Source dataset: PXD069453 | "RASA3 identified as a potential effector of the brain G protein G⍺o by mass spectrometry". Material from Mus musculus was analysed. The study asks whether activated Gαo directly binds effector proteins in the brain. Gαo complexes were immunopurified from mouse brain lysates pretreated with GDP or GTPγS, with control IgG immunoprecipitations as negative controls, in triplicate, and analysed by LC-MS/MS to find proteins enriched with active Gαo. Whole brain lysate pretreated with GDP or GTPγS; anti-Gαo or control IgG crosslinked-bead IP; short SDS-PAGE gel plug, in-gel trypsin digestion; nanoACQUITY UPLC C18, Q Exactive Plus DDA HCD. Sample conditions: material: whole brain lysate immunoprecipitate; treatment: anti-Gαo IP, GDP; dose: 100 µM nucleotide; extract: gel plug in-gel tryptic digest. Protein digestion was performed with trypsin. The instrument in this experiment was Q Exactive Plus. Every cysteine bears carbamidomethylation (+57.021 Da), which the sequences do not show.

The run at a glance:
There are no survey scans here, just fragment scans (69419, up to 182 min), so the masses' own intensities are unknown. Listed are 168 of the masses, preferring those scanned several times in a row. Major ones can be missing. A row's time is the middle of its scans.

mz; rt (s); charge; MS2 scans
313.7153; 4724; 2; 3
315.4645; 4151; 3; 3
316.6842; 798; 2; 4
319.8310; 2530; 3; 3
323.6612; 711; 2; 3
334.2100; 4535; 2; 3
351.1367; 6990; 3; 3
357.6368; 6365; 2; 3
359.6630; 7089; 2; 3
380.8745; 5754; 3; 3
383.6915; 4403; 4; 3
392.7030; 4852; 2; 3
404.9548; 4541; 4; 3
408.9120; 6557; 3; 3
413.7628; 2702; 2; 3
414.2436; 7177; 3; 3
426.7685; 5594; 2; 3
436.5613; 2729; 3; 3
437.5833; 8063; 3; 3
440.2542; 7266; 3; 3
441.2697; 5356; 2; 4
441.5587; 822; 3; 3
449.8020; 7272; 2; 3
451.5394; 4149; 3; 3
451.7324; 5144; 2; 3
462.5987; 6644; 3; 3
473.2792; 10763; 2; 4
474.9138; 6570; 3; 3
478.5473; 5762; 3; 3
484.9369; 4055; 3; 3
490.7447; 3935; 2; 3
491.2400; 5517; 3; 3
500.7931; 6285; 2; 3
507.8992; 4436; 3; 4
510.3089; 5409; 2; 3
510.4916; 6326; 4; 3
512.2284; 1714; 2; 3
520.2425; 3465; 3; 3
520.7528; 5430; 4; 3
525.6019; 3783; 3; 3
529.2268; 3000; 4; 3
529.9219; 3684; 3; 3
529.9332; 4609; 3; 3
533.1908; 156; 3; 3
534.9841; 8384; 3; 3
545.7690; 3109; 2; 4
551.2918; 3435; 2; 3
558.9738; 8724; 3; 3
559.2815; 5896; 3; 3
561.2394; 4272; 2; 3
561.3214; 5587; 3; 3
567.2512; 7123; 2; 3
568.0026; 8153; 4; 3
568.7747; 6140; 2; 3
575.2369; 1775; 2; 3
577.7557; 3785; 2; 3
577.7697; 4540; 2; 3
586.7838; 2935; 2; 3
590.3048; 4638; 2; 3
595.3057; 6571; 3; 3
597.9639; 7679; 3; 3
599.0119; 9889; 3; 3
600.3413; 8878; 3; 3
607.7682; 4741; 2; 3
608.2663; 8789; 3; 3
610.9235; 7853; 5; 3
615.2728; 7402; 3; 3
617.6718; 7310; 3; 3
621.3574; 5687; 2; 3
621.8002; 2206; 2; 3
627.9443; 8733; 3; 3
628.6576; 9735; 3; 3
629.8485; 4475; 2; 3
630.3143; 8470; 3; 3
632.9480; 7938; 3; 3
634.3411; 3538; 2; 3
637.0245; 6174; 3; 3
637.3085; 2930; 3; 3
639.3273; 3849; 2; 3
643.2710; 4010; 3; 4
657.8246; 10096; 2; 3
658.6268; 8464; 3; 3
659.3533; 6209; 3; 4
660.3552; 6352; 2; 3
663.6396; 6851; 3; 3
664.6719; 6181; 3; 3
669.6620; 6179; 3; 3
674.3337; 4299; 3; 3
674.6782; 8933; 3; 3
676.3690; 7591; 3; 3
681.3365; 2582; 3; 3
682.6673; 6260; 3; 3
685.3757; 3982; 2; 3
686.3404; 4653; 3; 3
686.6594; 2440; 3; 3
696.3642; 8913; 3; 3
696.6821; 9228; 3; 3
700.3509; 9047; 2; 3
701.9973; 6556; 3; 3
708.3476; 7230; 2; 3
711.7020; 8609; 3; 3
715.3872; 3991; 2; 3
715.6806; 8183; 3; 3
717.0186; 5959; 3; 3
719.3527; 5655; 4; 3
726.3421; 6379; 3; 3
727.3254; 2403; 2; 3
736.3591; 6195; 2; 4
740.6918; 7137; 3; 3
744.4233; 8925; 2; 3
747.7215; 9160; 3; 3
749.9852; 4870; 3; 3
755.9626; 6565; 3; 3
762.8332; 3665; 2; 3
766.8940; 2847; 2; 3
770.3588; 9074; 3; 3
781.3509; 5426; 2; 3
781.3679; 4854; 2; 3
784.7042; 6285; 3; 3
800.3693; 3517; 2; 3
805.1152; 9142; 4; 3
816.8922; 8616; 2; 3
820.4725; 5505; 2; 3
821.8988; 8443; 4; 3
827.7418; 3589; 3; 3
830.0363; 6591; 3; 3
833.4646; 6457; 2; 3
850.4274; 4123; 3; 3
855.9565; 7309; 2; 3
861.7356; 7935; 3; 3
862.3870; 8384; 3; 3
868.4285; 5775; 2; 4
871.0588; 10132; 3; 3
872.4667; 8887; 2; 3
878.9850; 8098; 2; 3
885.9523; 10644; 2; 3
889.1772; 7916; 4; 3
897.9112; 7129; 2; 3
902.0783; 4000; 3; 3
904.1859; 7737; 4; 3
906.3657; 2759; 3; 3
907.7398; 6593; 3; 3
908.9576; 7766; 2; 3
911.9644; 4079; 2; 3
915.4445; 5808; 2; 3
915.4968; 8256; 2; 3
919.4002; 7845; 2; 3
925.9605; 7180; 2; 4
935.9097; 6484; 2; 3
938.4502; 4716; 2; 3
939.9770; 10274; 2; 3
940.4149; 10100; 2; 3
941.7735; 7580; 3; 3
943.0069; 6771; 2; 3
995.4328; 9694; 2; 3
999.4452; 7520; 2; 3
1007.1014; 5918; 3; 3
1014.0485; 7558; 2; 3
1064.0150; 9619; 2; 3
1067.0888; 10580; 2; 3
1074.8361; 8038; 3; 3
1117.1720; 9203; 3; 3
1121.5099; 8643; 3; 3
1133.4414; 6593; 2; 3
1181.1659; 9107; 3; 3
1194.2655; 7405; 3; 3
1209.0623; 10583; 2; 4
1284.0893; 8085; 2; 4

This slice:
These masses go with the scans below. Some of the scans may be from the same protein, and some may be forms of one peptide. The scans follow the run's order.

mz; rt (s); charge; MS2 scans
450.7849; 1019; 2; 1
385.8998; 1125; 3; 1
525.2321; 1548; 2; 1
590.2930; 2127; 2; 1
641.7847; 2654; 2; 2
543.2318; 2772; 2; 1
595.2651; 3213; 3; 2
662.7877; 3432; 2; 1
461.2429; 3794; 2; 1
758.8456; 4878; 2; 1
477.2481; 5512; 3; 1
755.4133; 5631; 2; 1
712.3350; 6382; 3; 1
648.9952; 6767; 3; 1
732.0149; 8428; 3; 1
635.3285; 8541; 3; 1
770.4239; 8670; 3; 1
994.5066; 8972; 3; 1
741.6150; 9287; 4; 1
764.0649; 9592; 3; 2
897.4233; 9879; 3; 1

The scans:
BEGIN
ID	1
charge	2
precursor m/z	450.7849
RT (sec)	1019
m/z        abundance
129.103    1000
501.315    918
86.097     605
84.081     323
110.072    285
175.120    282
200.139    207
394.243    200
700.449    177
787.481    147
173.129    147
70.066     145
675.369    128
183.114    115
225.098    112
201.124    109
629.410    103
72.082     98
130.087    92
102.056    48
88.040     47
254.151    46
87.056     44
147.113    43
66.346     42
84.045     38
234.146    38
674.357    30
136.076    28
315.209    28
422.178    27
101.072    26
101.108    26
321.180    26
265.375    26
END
Assignment: ISAKPTKR, probability 99%
Assigned peaks: y4 (501.315), L/I immonium (86.097), K-NH3 immonium (84.081), y1 (175.120), internal-AK (200.139), y7^2 (394.243), y6 (700.449), y7 (787.481), a2 (173.129), P immonium (70.066), b2-H2O (183.114), b2 (201.124), y5 (629.410), b3-H2O (254.151), y5^2 (315.209), K immonium (101.108)

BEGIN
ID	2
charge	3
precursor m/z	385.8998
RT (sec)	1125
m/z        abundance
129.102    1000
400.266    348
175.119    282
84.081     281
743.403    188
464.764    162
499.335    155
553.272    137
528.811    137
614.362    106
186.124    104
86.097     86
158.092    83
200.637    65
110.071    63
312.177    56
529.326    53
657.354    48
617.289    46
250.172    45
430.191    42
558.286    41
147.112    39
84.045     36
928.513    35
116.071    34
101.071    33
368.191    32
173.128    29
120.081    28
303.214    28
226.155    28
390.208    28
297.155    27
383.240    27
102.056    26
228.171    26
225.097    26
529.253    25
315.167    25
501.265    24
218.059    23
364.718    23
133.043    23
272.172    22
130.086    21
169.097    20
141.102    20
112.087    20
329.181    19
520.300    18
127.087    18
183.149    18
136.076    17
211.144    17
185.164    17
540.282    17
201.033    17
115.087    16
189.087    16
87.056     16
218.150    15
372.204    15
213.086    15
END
Assignment: SAPVSSKVPRK, probability 99%
Assigned peaks: y1-H2O (129.102), y3 (400.266), K-NH3 immonium (84.081), y4 (499.335), y3^2 (200.637), b7 (657.354), y4^2 (250.172), y1 (147.112), y2 (303.214), y3-NH3 (383.240), y1-NH3 (130.086), R-NH3 immonium (112.087), b7^2 (329.181)

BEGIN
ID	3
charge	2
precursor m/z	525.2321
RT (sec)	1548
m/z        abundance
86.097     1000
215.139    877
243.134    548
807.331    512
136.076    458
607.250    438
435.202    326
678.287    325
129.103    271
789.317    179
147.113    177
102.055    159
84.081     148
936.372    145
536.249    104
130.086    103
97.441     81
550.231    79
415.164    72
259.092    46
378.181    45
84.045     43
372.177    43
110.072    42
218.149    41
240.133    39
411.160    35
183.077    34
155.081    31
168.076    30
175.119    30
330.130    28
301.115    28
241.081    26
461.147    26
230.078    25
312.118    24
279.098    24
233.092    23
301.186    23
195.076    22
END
Assignment: LEEAGDGCAK, probability 99%
Assigned peaks: L/I immonium (86.097), a2 (215.139), b2 (243.134), y8 (807.331), y6 (607.250), y4 (435.202), y7 (678.287), y1-H2O (129.103), y8-H2O (789.317), y1 (147.113), E immonium (102.055), K-NH3 immonium (84.081), y9 (936.372), y1-NH3 (130.086), y5 (550.231), internal-EE (259.092), y3 (378.181), E-H2O immonium (84.045), b3 (372.177), y2 (218.149), internal-EEA (330.130), internal-AGDG (301.115), internal-EE-H2O (241.081), internal-GDG (230.078), internal-EEA-H2O (312.118)

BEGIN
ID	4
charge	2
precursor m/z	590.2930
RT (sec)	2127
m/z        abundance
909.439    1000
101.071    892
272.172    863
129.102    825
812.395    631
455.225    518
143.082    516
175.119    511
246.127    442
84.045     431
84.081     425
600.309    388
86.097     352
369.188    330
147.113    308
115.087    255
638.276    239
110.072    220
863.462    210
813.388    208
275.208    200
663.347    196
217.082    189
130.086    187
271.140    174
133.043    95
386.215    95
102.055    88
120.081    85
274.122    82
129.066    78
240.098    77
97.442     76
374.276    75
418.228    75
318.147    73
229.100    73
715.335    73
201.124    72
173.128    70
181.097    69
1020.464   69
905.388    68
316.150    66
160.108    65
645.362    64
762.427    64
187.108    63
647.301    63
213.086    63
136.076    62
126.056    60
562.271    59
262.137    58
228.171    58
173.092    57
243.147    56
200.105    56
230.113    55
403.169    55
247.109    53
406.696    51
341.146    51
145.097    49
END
Assignment: AAQPPDGAAEPR, probability 99%
Assigned peaks: y9 (909.439), Q immonium (101.071), y2 (272.172), y8 (812.395), y9^2 (455.225), b2 (143.082), y1 (175.119), E-H2O immonium (84.045), y6 (600.309), a2 (115.087), b3 (271.140), E immonium (102.055), y7 (715.335), y10-NH3 (1020.464), a3 (243.147), internal-GAA (200.105), y8^2 (406.696), internal-PDGA (341.146)

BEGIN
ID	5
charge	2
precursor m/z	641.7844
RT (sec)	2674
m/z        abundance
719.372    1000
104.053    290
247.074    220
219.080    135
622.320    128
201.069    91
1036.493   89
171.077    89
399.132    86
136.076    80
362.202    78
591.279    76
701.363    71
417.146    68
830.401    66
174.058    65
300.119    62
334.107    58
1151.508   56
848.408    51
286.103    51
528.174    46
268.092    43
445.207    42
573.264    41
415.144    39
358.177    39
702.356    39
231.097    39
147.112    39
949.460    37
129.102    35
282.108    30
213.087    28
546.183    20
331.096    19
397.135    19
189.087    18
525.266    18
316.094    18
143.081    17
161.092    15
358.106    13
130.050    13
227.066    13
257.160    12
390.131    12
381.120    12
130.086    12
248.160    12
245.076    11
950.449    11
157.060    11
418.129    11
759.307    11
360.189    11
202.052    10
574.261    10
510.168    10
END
Assignment: MDSTEPPYSQK, probability 99%
Assigned peaks: y6 (719.372), M immonium (104.053), b2 (247.074), a2 (219.080), y5 (622.320), y9 (1036.493), internal-ST-H2O (171.077), Y immonium (136.076), y3 (362.202), y6-H2O (701.363), b4-H2O (417.146), y7-H2O (830.401), b3 (334.107), y10 (1151.508), y7 (848.408), internal-PPYS (445.207), internal-PPYSQ (573.264), internal-PPY (358.177), internal-TE (231.097), y1 (147.112), y8 (949.460), y1-H2O (129.102), internal-TE-H2O (213.087), b5-H2O (546.183), internal-ST (189.087), y4 (525.266), b3-H2O (316.094), internal-ST-CO (161.092), y2-H2O (257.160), y1-NH3 (130.086), y6^2 (360.189)

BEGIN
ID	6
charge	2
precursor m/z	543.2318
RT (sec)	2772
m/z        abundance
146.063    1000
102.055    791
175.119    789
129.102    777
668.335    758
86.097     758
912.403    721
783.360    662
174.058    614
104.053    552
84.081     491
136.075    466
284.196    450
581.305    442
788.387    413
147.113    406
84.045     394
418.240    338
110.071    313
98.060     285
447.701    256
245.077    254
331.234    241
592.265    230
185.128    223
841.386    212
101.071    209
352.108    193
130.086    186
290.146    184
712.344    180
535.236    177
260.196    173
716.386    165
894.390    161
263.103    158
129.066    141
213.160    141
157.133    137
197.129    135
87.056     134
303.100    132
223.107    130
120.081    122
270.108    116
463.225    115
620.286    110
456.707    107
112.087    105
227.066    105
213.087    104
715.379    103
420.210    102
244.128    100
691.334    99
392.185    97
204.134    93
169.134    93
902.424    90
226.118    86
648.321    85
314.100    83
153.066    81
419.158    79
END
Assignment: [Acetyl]-MEDSYKDR, probability 99%
Assigned peaks: a1 (146.063), E immonium (102.055), y1 (175.119), y5 (668.335), y7 (912.403), y6 (783.360), b1 (174.058), M immonium (104.053), K-NH3 immonium (84.081), Y immonium (136.075), y4 (581.305), E-H2O immonium (84.045), y3 (418.240), y7-H2O^2 (447.701), internal-ED (245.077), y2 (290.146), y7-H2O (894.390), b2 (303.100), y7^2 (456.707), R-NH3 immonium (112.087), internal-ED-H2O (227.066), internal-KD (244.128), y6^2 (392.185)

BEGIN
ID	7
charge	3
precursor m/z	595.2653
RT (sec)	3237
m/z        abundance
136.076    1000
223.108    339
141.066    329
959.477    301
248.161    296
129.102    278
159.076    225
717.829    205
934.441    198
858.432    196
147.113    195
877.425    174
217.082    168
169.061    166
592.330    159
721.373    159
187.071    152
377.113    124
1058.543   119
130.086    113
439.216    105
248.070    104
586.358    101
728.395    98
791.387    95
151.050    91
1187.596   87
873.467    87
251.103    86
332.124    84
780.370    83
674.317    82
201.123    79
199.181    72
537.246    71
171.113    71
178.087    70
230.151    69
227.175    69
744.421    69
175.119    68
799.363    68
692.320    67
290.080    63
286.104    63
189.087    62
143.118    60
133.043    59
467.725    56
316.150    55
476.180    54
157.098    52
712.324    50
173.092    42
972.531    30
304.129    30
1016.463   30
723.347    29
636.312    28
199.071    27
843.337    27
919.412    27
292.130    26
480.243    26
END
Assignment: SCTFDDVTSVNTYFK, probability 75%
Assigned peaks: Y immonium (136.076), y8 (959.477), y1-H2O (129.102), y7 (858.432), y1 (147.113), y9 (1058.543), y1-NH3 (130.086), b2 (248.070), C(cam) immonium (133.043), internal-DVT (316.150), y8^2 (480.243)

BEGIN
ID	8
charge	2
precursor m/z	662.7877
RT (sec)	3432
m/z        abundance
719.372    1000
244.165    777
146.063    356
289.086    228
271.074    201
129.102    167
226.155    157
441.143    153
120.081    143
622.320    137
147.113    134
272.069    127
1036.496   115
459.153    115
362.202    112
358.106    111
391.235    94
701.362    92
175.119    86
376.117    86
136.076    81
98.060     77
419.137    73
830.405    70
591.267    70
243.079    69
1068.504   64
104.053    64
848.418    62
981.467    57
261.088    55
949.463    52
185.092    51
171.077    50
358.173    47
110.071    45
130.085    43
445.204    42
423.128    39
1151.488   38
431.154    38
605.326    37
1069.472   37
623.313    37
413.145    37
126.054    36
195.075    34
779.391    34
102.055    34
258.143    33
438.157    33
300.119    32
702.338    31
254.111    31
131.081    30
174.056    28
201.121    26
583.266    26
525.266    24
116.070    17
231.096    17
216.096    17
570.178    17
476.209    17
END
Relative to scan 5, this peptide measures about 42.01 Da heavier. Recurring here: scan 5's y1, y3, y4, y5, y6, y7, y8 and y9. Shifted by that mass: that scan's b2 to 289.086, b3 to 376.117.
Assignment: [Delta:H(2)C(2)]-M[Oxidation]DSTEPPYSQK, probability 90%
Assigned peaks: y6 (719.372), a1 (146.063), b2 (289.086), b2-H2O (271.074), y1-H2O (129.102), y5 (622.320), y1 (147.113), y9 (1036.496), b4-H2O (459.153), y3 (362.202), b3-H2O (358.106), y6-H2O (701.362), b3 (376.117), Y immonium (136.076), y7-H2O (830.405), M immonium (104.053), y7 (848.418), a2 (261.088), y8 (949.463), y1-NH3 (130.085), E immonium (102.055), y2-NH3 (258.143), b1 (174.056), y4 (525.266), internal-TE (231.096), internal-SQ (216.096)

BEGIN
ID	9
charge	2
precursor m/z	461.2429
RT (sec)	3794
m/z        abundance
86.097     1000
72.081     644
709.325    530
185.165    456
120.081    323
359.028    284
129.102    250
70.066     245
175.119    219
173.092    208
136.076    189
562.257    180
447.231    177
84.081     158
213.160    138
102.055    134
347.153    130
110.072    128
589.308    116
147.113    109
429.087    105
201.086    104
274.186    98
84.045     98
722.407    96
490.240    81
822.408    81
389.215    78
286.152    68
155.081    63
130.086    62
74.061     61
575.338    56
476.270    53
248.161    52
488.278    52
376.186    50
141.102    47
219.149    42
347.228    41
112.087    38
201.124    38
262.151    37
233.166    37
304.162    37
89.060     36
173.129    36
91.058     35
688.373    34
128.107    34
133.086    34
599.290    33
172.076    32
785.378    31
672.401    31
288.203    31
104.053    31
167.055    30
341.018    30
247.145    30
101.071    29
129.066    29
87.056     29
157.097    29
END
Assignment: VLFDNTGR, probability 99%
Assigned peaks: L/I immonium (86.097), V immonium (72.081), y6 (709.325), a2 (185.165), F immonium (120.081), y1 (175.119), y5 (562.257), y4 (447.231), b2 (213.160), y7 (822.408), T immonium (74.061), internal-LFD (376.186), R-NH3 immonium (112.087), N immonium (87.056)

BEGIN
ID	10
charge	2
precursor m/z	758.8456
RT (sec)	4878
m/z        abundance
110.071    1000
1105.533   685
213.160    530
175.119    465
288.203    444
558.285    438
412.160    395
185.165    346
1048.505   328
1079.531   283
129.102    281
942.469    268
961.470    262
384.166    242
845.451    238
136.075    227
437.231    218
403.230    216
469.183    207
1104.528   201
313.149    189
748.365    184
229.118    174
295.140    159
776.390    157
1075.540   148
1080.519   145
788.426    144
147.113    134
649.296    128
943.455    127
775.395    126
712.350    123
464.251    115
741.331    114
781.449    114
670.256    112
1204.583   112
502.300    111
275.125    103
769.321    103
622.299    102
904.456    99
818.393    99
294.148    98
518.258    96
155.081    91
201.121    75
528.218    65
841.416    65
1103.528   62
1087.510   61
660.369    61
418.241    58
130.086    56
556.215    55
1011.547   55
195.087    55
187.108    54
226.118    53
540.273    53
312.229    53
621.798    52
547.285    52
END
Assignment: [Gln->pyro-Glu]-QYHGSGGVVMDVER, probability 99%
Assigned peaks: H immonium (110.071), y11 (1105.533), y1 (175.119), b3 (412.160), y10 (1048.505), y9 (961.470), a3 (384.166), Y immonium (136.075), y3 (403.230), b4 (469.183), y6 (748.365), internal-VE (229.118), y5 (649.296), a8 (741.331), b7 (670.256), b8 (769.321), y8 (904.456), y4 (518.258), internal-VE-CO (201.121), a5 (528.218), y11-H2O (1087.510), b5 (556.215), internal-HG (195.087), y12^2 (621.798)

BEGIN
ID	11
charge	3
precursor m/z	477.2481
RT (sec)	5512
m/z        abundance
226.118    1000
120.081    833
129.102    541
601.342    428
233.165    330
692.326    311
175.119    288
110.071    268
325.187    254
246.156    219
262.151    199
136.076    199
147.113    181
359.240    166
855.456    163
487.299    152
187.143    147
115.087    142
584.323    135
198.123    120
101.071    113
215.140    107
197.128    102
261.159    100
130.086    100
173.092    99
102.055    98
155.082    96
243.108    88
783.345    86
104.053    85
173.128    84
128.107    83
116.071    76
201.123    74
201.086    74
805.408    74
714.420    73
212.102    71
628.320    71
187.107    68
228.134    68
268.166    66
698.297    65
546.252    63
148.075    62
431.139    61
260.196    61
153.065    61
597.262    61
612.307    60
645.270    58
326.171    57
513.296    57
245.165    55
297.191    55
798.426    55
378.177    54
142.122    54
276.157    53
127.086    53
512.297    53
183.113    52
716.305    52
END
Assignment: LTAEDDALNQIAR, probability 99%
Assigned peaks: y5 (601.342), y1 (175.119), y2 (246.156), y3 (359.240), y4 (487.299), a2 (187.143), y5-NH3 (584.323), Q immonium (101.071), b2 (215.140), b2-H2O (197.128), E immonium (102.055), y6 (714.420), b3-H2O (268.166), b7-H2O (698.297), internal-AEDD (431.139), b6 (645.270), b7 (716.305)

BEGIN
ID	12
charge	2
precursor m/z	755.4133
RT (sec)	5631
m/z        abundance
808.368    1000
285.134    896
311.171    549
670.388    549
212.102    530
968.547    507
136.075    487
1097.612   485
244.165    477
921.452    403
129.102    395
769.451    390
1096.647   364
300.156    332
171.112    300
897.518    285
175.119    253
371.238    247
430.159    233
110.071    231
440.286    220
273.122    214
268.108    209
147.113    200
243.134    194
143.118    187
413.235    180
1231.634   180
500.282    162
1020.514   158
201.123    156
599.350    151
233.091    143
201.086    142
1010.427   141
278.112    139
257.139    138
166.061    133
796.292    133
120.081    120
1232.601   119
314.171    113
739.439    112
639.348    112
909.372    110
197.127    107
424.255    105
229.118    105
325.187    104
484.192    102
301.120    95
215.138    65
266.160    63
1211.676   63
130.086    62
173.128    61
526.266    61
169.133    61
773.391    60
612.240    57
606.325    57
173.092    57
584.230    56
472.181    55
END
Assignment: VAELEAQVAVEPVR, probability 90%
Assigned peaks: y6 (670.388), y9 (968.547), y10 (1097.612), y7 (769.451), b3 (300.156), b2 (171.112), y8 (897.518), y1 (175.119), y3 (371.238), a2 (143.118), b4 (413.235), y4 (500.282), y5 (599.350), internal-AEL (314.171)

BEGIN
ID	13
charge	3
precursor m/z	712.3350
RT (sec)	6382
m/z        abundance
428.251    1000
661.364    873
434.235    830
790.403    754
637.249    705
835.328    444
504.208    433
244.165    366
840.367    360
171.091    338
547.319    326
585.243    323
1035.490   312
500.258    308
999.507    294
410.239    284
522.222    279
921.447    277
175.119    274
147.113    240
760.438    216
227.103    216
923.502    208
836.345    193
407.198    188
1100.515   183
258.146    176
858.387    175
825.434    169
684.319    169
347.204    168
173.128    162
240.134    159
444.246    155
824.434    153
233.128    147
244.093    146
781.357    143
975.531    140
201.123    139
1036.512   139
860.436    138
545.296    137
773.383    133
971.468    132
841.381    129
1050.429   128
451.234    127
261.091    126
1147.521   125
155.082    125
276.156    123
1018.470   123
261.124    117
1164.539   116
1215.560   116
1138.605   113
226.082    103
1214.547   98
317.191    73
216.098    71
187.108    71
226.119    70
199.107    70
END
Assignment: VPNNCVSSIENMENISTAR, probability 99%
Assigned peaks: y6 (661.364), y4 (434.235), y7 (790.403), b8-H2O (840.367), y5 (547.319), b5 (585.243), y9 (1035.490), y8 (921.447), y1 (175.119), b4-H2O (407.198), b10 (1100.515), b8 (858.387), b6 (684.319), y3 (347.204), y7-NH3 (773.383), b9 (971.468), y10-NH3 (1147.521), y18^2 (1018.470), y10 (1164.539), b11 13C (1215.560), b11 (1214.547)

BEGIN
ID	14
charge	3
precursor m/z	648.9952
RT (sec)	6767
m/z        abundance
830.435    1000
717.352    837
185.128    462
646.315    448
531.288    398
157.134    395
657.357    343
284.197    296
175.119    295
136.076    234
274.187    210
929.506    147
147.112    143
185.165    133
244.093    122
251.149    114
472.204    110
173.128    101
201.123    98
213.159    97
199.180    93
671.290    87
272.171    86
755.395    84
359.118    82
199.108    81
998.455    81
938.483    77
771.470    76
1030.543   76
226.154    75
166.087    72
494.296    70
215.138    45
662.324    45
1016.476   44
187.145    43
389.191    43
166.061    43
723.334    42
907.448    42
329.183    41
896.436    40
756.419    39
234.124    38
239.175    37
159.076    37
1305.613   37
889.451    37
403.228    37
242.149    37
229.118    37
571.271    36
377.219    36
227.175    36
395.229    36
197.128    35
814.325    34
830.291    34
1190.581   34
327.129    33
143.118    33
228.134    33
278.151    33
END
Assignment: ALVLDQDCTVLADQEVR, probability 99%
Assigned peaks: y7 (830.435), y6 (717.352), b2 (185.128), y5 (646.315), y4 (531.288), a2 (157.134), b3 (284.197), y1 (175.119), y2 (274.187), y8 (929.506), internal-LV-CO (185.165), internal-DQ (244.093), internal-LDQD (472.204), internal-TV-CO (173.128), internal-TV (201.123), internal-LV (213.159), b7 (755.395), internal-DQD (359.118), b9-H2O (998.455), y9 (1030.543), b5-H2O (494.296), b9 (1016.476), y11 (1305.613), y3 (403.228), internal-LD (229.118), y10 (1190.581)

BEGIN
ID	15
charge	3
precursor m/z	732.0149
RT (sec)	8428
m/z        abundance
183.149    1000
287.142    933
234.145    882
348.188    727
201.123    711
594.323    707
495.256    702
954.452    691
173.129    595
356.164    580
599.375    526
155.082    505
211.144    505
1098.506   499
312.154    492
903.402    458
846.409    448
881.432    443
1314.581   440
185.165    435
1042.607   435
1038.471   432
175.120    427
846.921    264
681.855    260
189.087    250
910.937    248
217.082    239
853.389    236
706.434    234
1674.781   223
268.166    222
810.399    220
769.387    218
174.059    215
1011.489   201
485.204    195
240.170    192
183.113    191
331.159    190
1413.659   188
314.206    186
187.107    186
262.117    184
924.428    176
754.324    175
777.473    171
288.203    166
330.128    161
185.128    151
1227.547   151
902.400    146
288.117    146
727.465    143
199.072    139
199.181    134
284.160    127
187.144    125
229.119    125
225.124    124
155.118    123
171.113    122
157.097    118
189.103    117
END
Assignment: [Acetyl]-MLSEAEEPREVATDVFNSK, probability 99%
Assigned peaks: b2 (287.142), y2 (234.145), y3 (348.188), y5 (594.323), y4 (495.256), y17^2 (954.452), b3-H2O (356.164), y15^2 (846.409), y8 (881.432), y12^2 (681.855), y16^2 (910.937), y15-NH3 (1674.781), y7 (810.399), b1 (174.059), b4-H2O (485.204), y3-NH3 (331.159), internal-EAE (330.128), internal-SEA (288.117)

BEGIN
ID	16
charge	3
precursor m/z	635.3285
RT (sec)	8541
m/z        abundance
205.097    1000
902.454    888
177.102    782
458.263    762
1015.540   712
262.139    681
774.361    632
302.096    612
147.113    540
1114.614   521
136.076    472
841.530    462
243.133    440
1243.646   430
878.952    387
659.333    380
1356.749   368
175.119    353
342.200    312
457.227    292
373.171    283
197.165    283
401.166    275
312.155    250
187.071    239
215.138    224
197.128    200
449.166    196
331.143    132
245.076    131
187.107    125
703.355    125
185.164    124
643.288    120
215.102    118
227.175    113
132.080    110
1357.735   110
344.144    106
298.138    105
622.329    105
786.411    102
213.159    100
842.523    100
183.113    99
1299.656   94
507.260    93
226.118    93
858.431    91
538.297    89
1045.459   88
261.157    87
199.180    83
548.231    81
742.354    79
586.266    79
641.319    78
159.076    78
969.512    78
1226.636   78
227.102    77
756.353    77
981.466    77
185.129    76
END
Assignment: FGEDVLEVIKDSNPVDK, probability 99%
Assigned peaks: b2 (205.097), y8 (902.454), a2 (177.102), y4 (458.263), y9 (1015.540), y2 (262.139), y7 (774.361), internal-GED (302.096), y1 (147.113), y10 (1114.614), internal-LE (243.133), y11 (1243.646), y16^2 (878.952), y6 (659.333), y12 (1356.749), internal-VLE (342.200), internal-EDVL (457.227), internal-GEDV (401.166), internal-PVD (312.155), internal-GE (187.071), internal-LE-CO (215.138), internal-PV (197.128), b4 (449.166), internal-ED (245.076), internal-DV-CO (187.107), internal-VL-CO (185.164), internal-DV (215.102), internal-EDV (344.144), y11^2 (622.329), internal-VL (213.159), b5 (548.231), y6-H2O (641.319), internal-GE-CO (159.076), y11-NH3 (1226.636), y7-H2O (756.353)

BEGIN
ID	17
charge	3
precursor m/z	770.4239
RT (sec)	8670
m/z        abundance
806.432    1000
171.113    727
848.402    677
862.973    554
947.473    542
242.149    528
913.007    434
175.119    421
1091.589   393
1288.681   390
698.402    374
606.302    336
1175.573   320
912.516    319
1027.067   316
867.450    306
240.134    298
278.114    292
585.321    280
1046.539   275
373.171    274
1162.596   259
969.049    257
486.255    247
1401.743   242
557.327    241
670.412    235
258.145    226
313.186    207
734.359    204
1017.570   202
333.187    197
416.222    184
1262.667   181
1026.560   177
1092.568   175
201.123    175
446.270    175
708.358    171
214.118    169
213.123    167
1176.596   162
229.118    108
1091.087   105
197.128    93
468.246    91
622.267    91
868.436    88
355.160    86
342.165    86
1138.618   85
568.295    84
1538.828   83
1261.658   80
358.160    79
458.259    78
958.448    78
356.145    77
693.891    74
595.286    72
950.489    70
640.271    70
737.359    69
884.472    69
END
Assignment: KEDLVLPEFLQLPSQRPGSR, probability 90%
Assigned peaks: y14^2 (806.432), y15^2 (862.973), y1 (175.119), b6 (698.402), y16^2 (912.516), y18^2 13C (1027.067), y8-NH3 (867.450), b2-H2O (240.134), b5 (585.321), b3 (373.171), y17^2 (969.049), b4 (486.255), a5 (557.327), a6 (670.412), b2 (258.145), y18-H2O^2 (1017.570), y4 (416.222), y18^2 (1026.560), y19^2 (1091.087), b4-H2O (468.246), b3-H2O (355.160), b5-NH3 (568.295), internal-EDL (358.160), a4 (458.259), b3-NH3 (356.145), y8 (884.472)

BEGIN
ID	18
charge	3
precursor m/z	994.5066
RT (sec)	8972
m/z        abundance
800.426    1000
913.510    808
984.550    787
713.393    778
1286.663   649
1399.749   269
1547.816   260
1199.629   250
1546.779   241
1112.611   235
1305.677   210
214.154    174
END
Assignment: QLAQEAHNIYHEFLSSQALSPVNIDR selected as M+1, probability 85%
Assigned peaks: y7 (800.426), y8 (913.510), y9 (984.550), y6 (713.393), y12 (1286.663), y13 (1399.749), y11 (1199.629), y10 (1112.611), a2 (214.154)

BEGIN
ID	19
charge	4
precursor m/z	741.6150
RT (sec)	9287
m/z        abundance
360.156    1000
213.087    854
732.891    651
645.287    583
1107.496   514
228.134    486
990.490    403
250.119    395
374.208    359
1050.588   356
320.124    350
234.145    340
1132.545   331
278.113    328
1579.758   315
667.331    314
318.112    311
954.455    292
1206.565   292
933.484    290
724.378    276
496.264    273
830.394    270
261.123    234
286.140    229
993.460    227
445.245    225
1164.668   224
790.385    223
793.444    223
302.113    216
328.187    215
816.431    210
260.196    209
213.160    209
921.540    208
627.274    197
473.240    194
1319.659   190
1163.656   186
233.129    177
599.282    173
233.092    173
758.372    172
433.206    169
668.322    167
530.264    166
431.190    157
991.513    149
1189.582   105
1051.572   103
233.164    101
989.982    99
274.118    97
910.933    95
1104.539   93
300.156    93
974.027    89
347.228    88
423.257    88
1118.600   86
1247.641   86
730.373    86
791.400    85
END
Assignment: NLPDFLGDLASEEDSIEKDKEEAAISK, probability 90%
Assigned peaks: b2 (228.134), y2 (234.145), y21^2 (1132.545), y17^2 (954.455), y13^2 (724.378), y18^2 (989.982), y16^2 (910.933), y3 (347.228), y10 (1118.600), y11 (1247.641), y7-NH3 (730.373)

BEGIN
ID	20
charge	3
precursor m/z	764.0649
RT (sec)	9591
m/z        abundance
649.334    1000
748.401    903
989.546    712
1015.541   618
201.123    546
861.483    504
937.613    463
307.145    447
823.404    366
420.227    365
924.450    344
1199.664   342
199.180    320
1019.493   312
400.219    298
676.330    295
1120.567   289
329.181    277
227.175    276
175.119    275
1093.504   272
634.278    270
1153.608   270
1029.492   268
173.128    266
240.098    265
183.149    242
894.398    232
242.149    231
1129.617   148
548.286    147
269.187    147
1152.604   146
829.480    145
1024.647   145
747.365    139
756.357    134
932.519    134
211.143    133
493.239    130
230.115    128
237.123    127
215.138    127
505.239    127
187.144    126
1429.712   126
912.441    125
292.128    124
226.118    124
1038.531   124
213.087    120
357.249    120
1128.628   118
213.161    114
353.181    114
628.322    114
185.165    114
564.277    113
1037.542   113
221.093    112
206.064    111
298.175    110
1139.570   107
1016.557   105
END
Assignment: KMSSELFTLTYGALVTQLCK, probability 99%
Assigned peaks: y5 (649.334), y6 (748.401), y9 (989.546), y7 (861.483), y2 (307.145), b7 (823.404), y3 (420.227), b8 (924.450), b6 (676.330), b10-H2O (1120.567), internal-VTQ (329.181), internal-GAL (242.149), y4 (548.286), y10 (1152.604), y8 (932.519), b13 (1429.712), internal-YGA (292.128), b9 (1037.542)

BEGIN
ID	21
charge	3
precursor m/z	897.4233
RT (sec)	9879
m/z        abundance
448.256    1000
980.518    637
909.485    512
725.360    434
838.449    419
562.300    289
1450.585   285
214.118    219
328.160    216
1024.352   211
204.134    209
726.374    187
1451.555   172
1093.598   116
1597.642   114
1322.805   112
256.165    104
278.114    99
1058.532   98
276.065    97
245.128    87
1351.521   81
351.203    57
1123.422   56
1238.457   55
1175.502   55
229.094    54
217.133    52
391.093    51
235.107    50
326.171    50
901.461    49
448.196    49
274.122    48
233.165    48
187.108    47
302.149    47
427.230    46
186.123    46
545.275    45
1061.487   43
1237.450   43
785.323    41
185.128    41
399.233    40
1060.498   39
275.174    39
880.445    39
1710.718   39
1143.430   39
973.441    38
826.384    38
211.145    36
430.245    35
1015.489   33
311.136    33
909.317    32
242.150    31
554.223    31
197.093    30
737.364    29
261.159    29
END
Assignment: VNNVFDHFSDCDFLAALYNPFGK, probability 90%
Assigned peaks: y4 (448.256), y9 (980.518), y8 (909.485), y6 (725.360), y7 (838.449), y5 (562.300), b12 (1450.585), b2 (214.118), b3 (328.160), y2 (204.134), y10 (1093.598), b13 (1597.642), internal-LAA (256.165), internal-YN (278.114), internal-DC (276.065), internal-PF (245.128), y3 (351.203), b10 (1175.502), internal-NN (229.094), internal-PF-CO (217.133), internal-DCD (391.093), internal-FS (235.107), internal-FL-CO (233.165), y2-NH3 (187.108), internal-PFG (302.149), b4 (427.230), a2 (186.123), y5-NH3 (545.275), internal-LA (185.128), a4 (399.233), b9 (1060.498), b14 (1710.718), b8 (973.441), b7 (826.384), y4-H2O (430.245), b3-NH3 (311.136), b2-NH3 (197.093), internal-FL (261.159)

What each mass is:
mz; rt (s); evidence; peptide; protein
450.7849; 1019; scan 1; ISAKPTKR; Rgs14
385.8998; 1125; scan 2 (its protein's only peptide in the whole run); SAPVSSKVPRK; Scml2 (rests on one peptide)
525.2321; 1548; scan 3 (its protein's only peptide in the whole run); LEEAGDGCAK; Add1 (or a close relative) (rests on one peptide)
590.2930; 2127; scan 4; AAQPPDGAAEPR; Bcr
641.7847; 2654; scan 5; MDSTEPPYSQK; Eef1a1
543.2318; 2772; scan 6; [Acetyl]-MEDSYKDR; Sv2c
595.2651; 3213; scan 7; SCTFDDVTSVNTYFK (uncertain); Sv2c, if the peptide is right
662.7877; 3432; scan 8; [Delta:H(2)C(2)]-M[Oxidation]DSTEPPYSQK; Eef1a1
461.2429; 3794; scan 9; VLFDNTGR; Ap1m1
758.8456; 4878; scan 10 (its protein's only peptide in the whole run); [Gln->pyro-Glu]-QYHGSGGVVMDVER; Tmem222 (rests on one peptide)
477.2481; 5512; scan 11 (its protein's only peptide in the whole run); LTAEDDALNQIAR; Lrrfip1 (rests on one peptide)
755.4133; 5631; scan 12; VAELEAQVAVEPVR; Homer3
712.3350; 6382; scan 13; VPNNCVSSIENMENISTAR; Rundc3a
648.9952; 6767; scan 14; ALVLDQDCTVLADQEVR; Rgs14
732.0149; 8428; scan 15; [Acetyl]-MLSEAEEPREVATDVFNSK; Tnfaip8
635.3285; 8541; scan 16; FGEDVLEVIKDSNPVDK; Dock7
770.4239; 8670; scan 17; KEDLVLPEFLQLPSQRPGSR; Rgs14
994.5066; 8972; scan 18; QLAQEAHNIYHEFLSSQALSPVNIDR selected as M+1; Rgs14
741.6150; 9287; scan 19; NLPDFLGDLASEEDSIEKDKEEAAISK; Tsc1
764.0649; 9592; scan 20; KMSSELFTLTYGALVTQLCK; Trappc3
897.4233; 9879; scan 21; VNNVFDHFSDCDFLAALYNPFGK; Tnfaip8

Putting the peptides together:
- Scans 1, 14, 17 and 18: 4 peptides of Regulator of G-protein signaling 14 (Rgs14, P97492). These scans cover residues 113-138, 354-370, 390-397 and 524-543 of its 547 residues.
- Scans 15 and 21: 2 peptides of Tumor necrosis factor alpha-induced protein 8 (Tnfaip8, Q921Z5). These scans cover residues 1-19 and 155-177 of its 198 residues.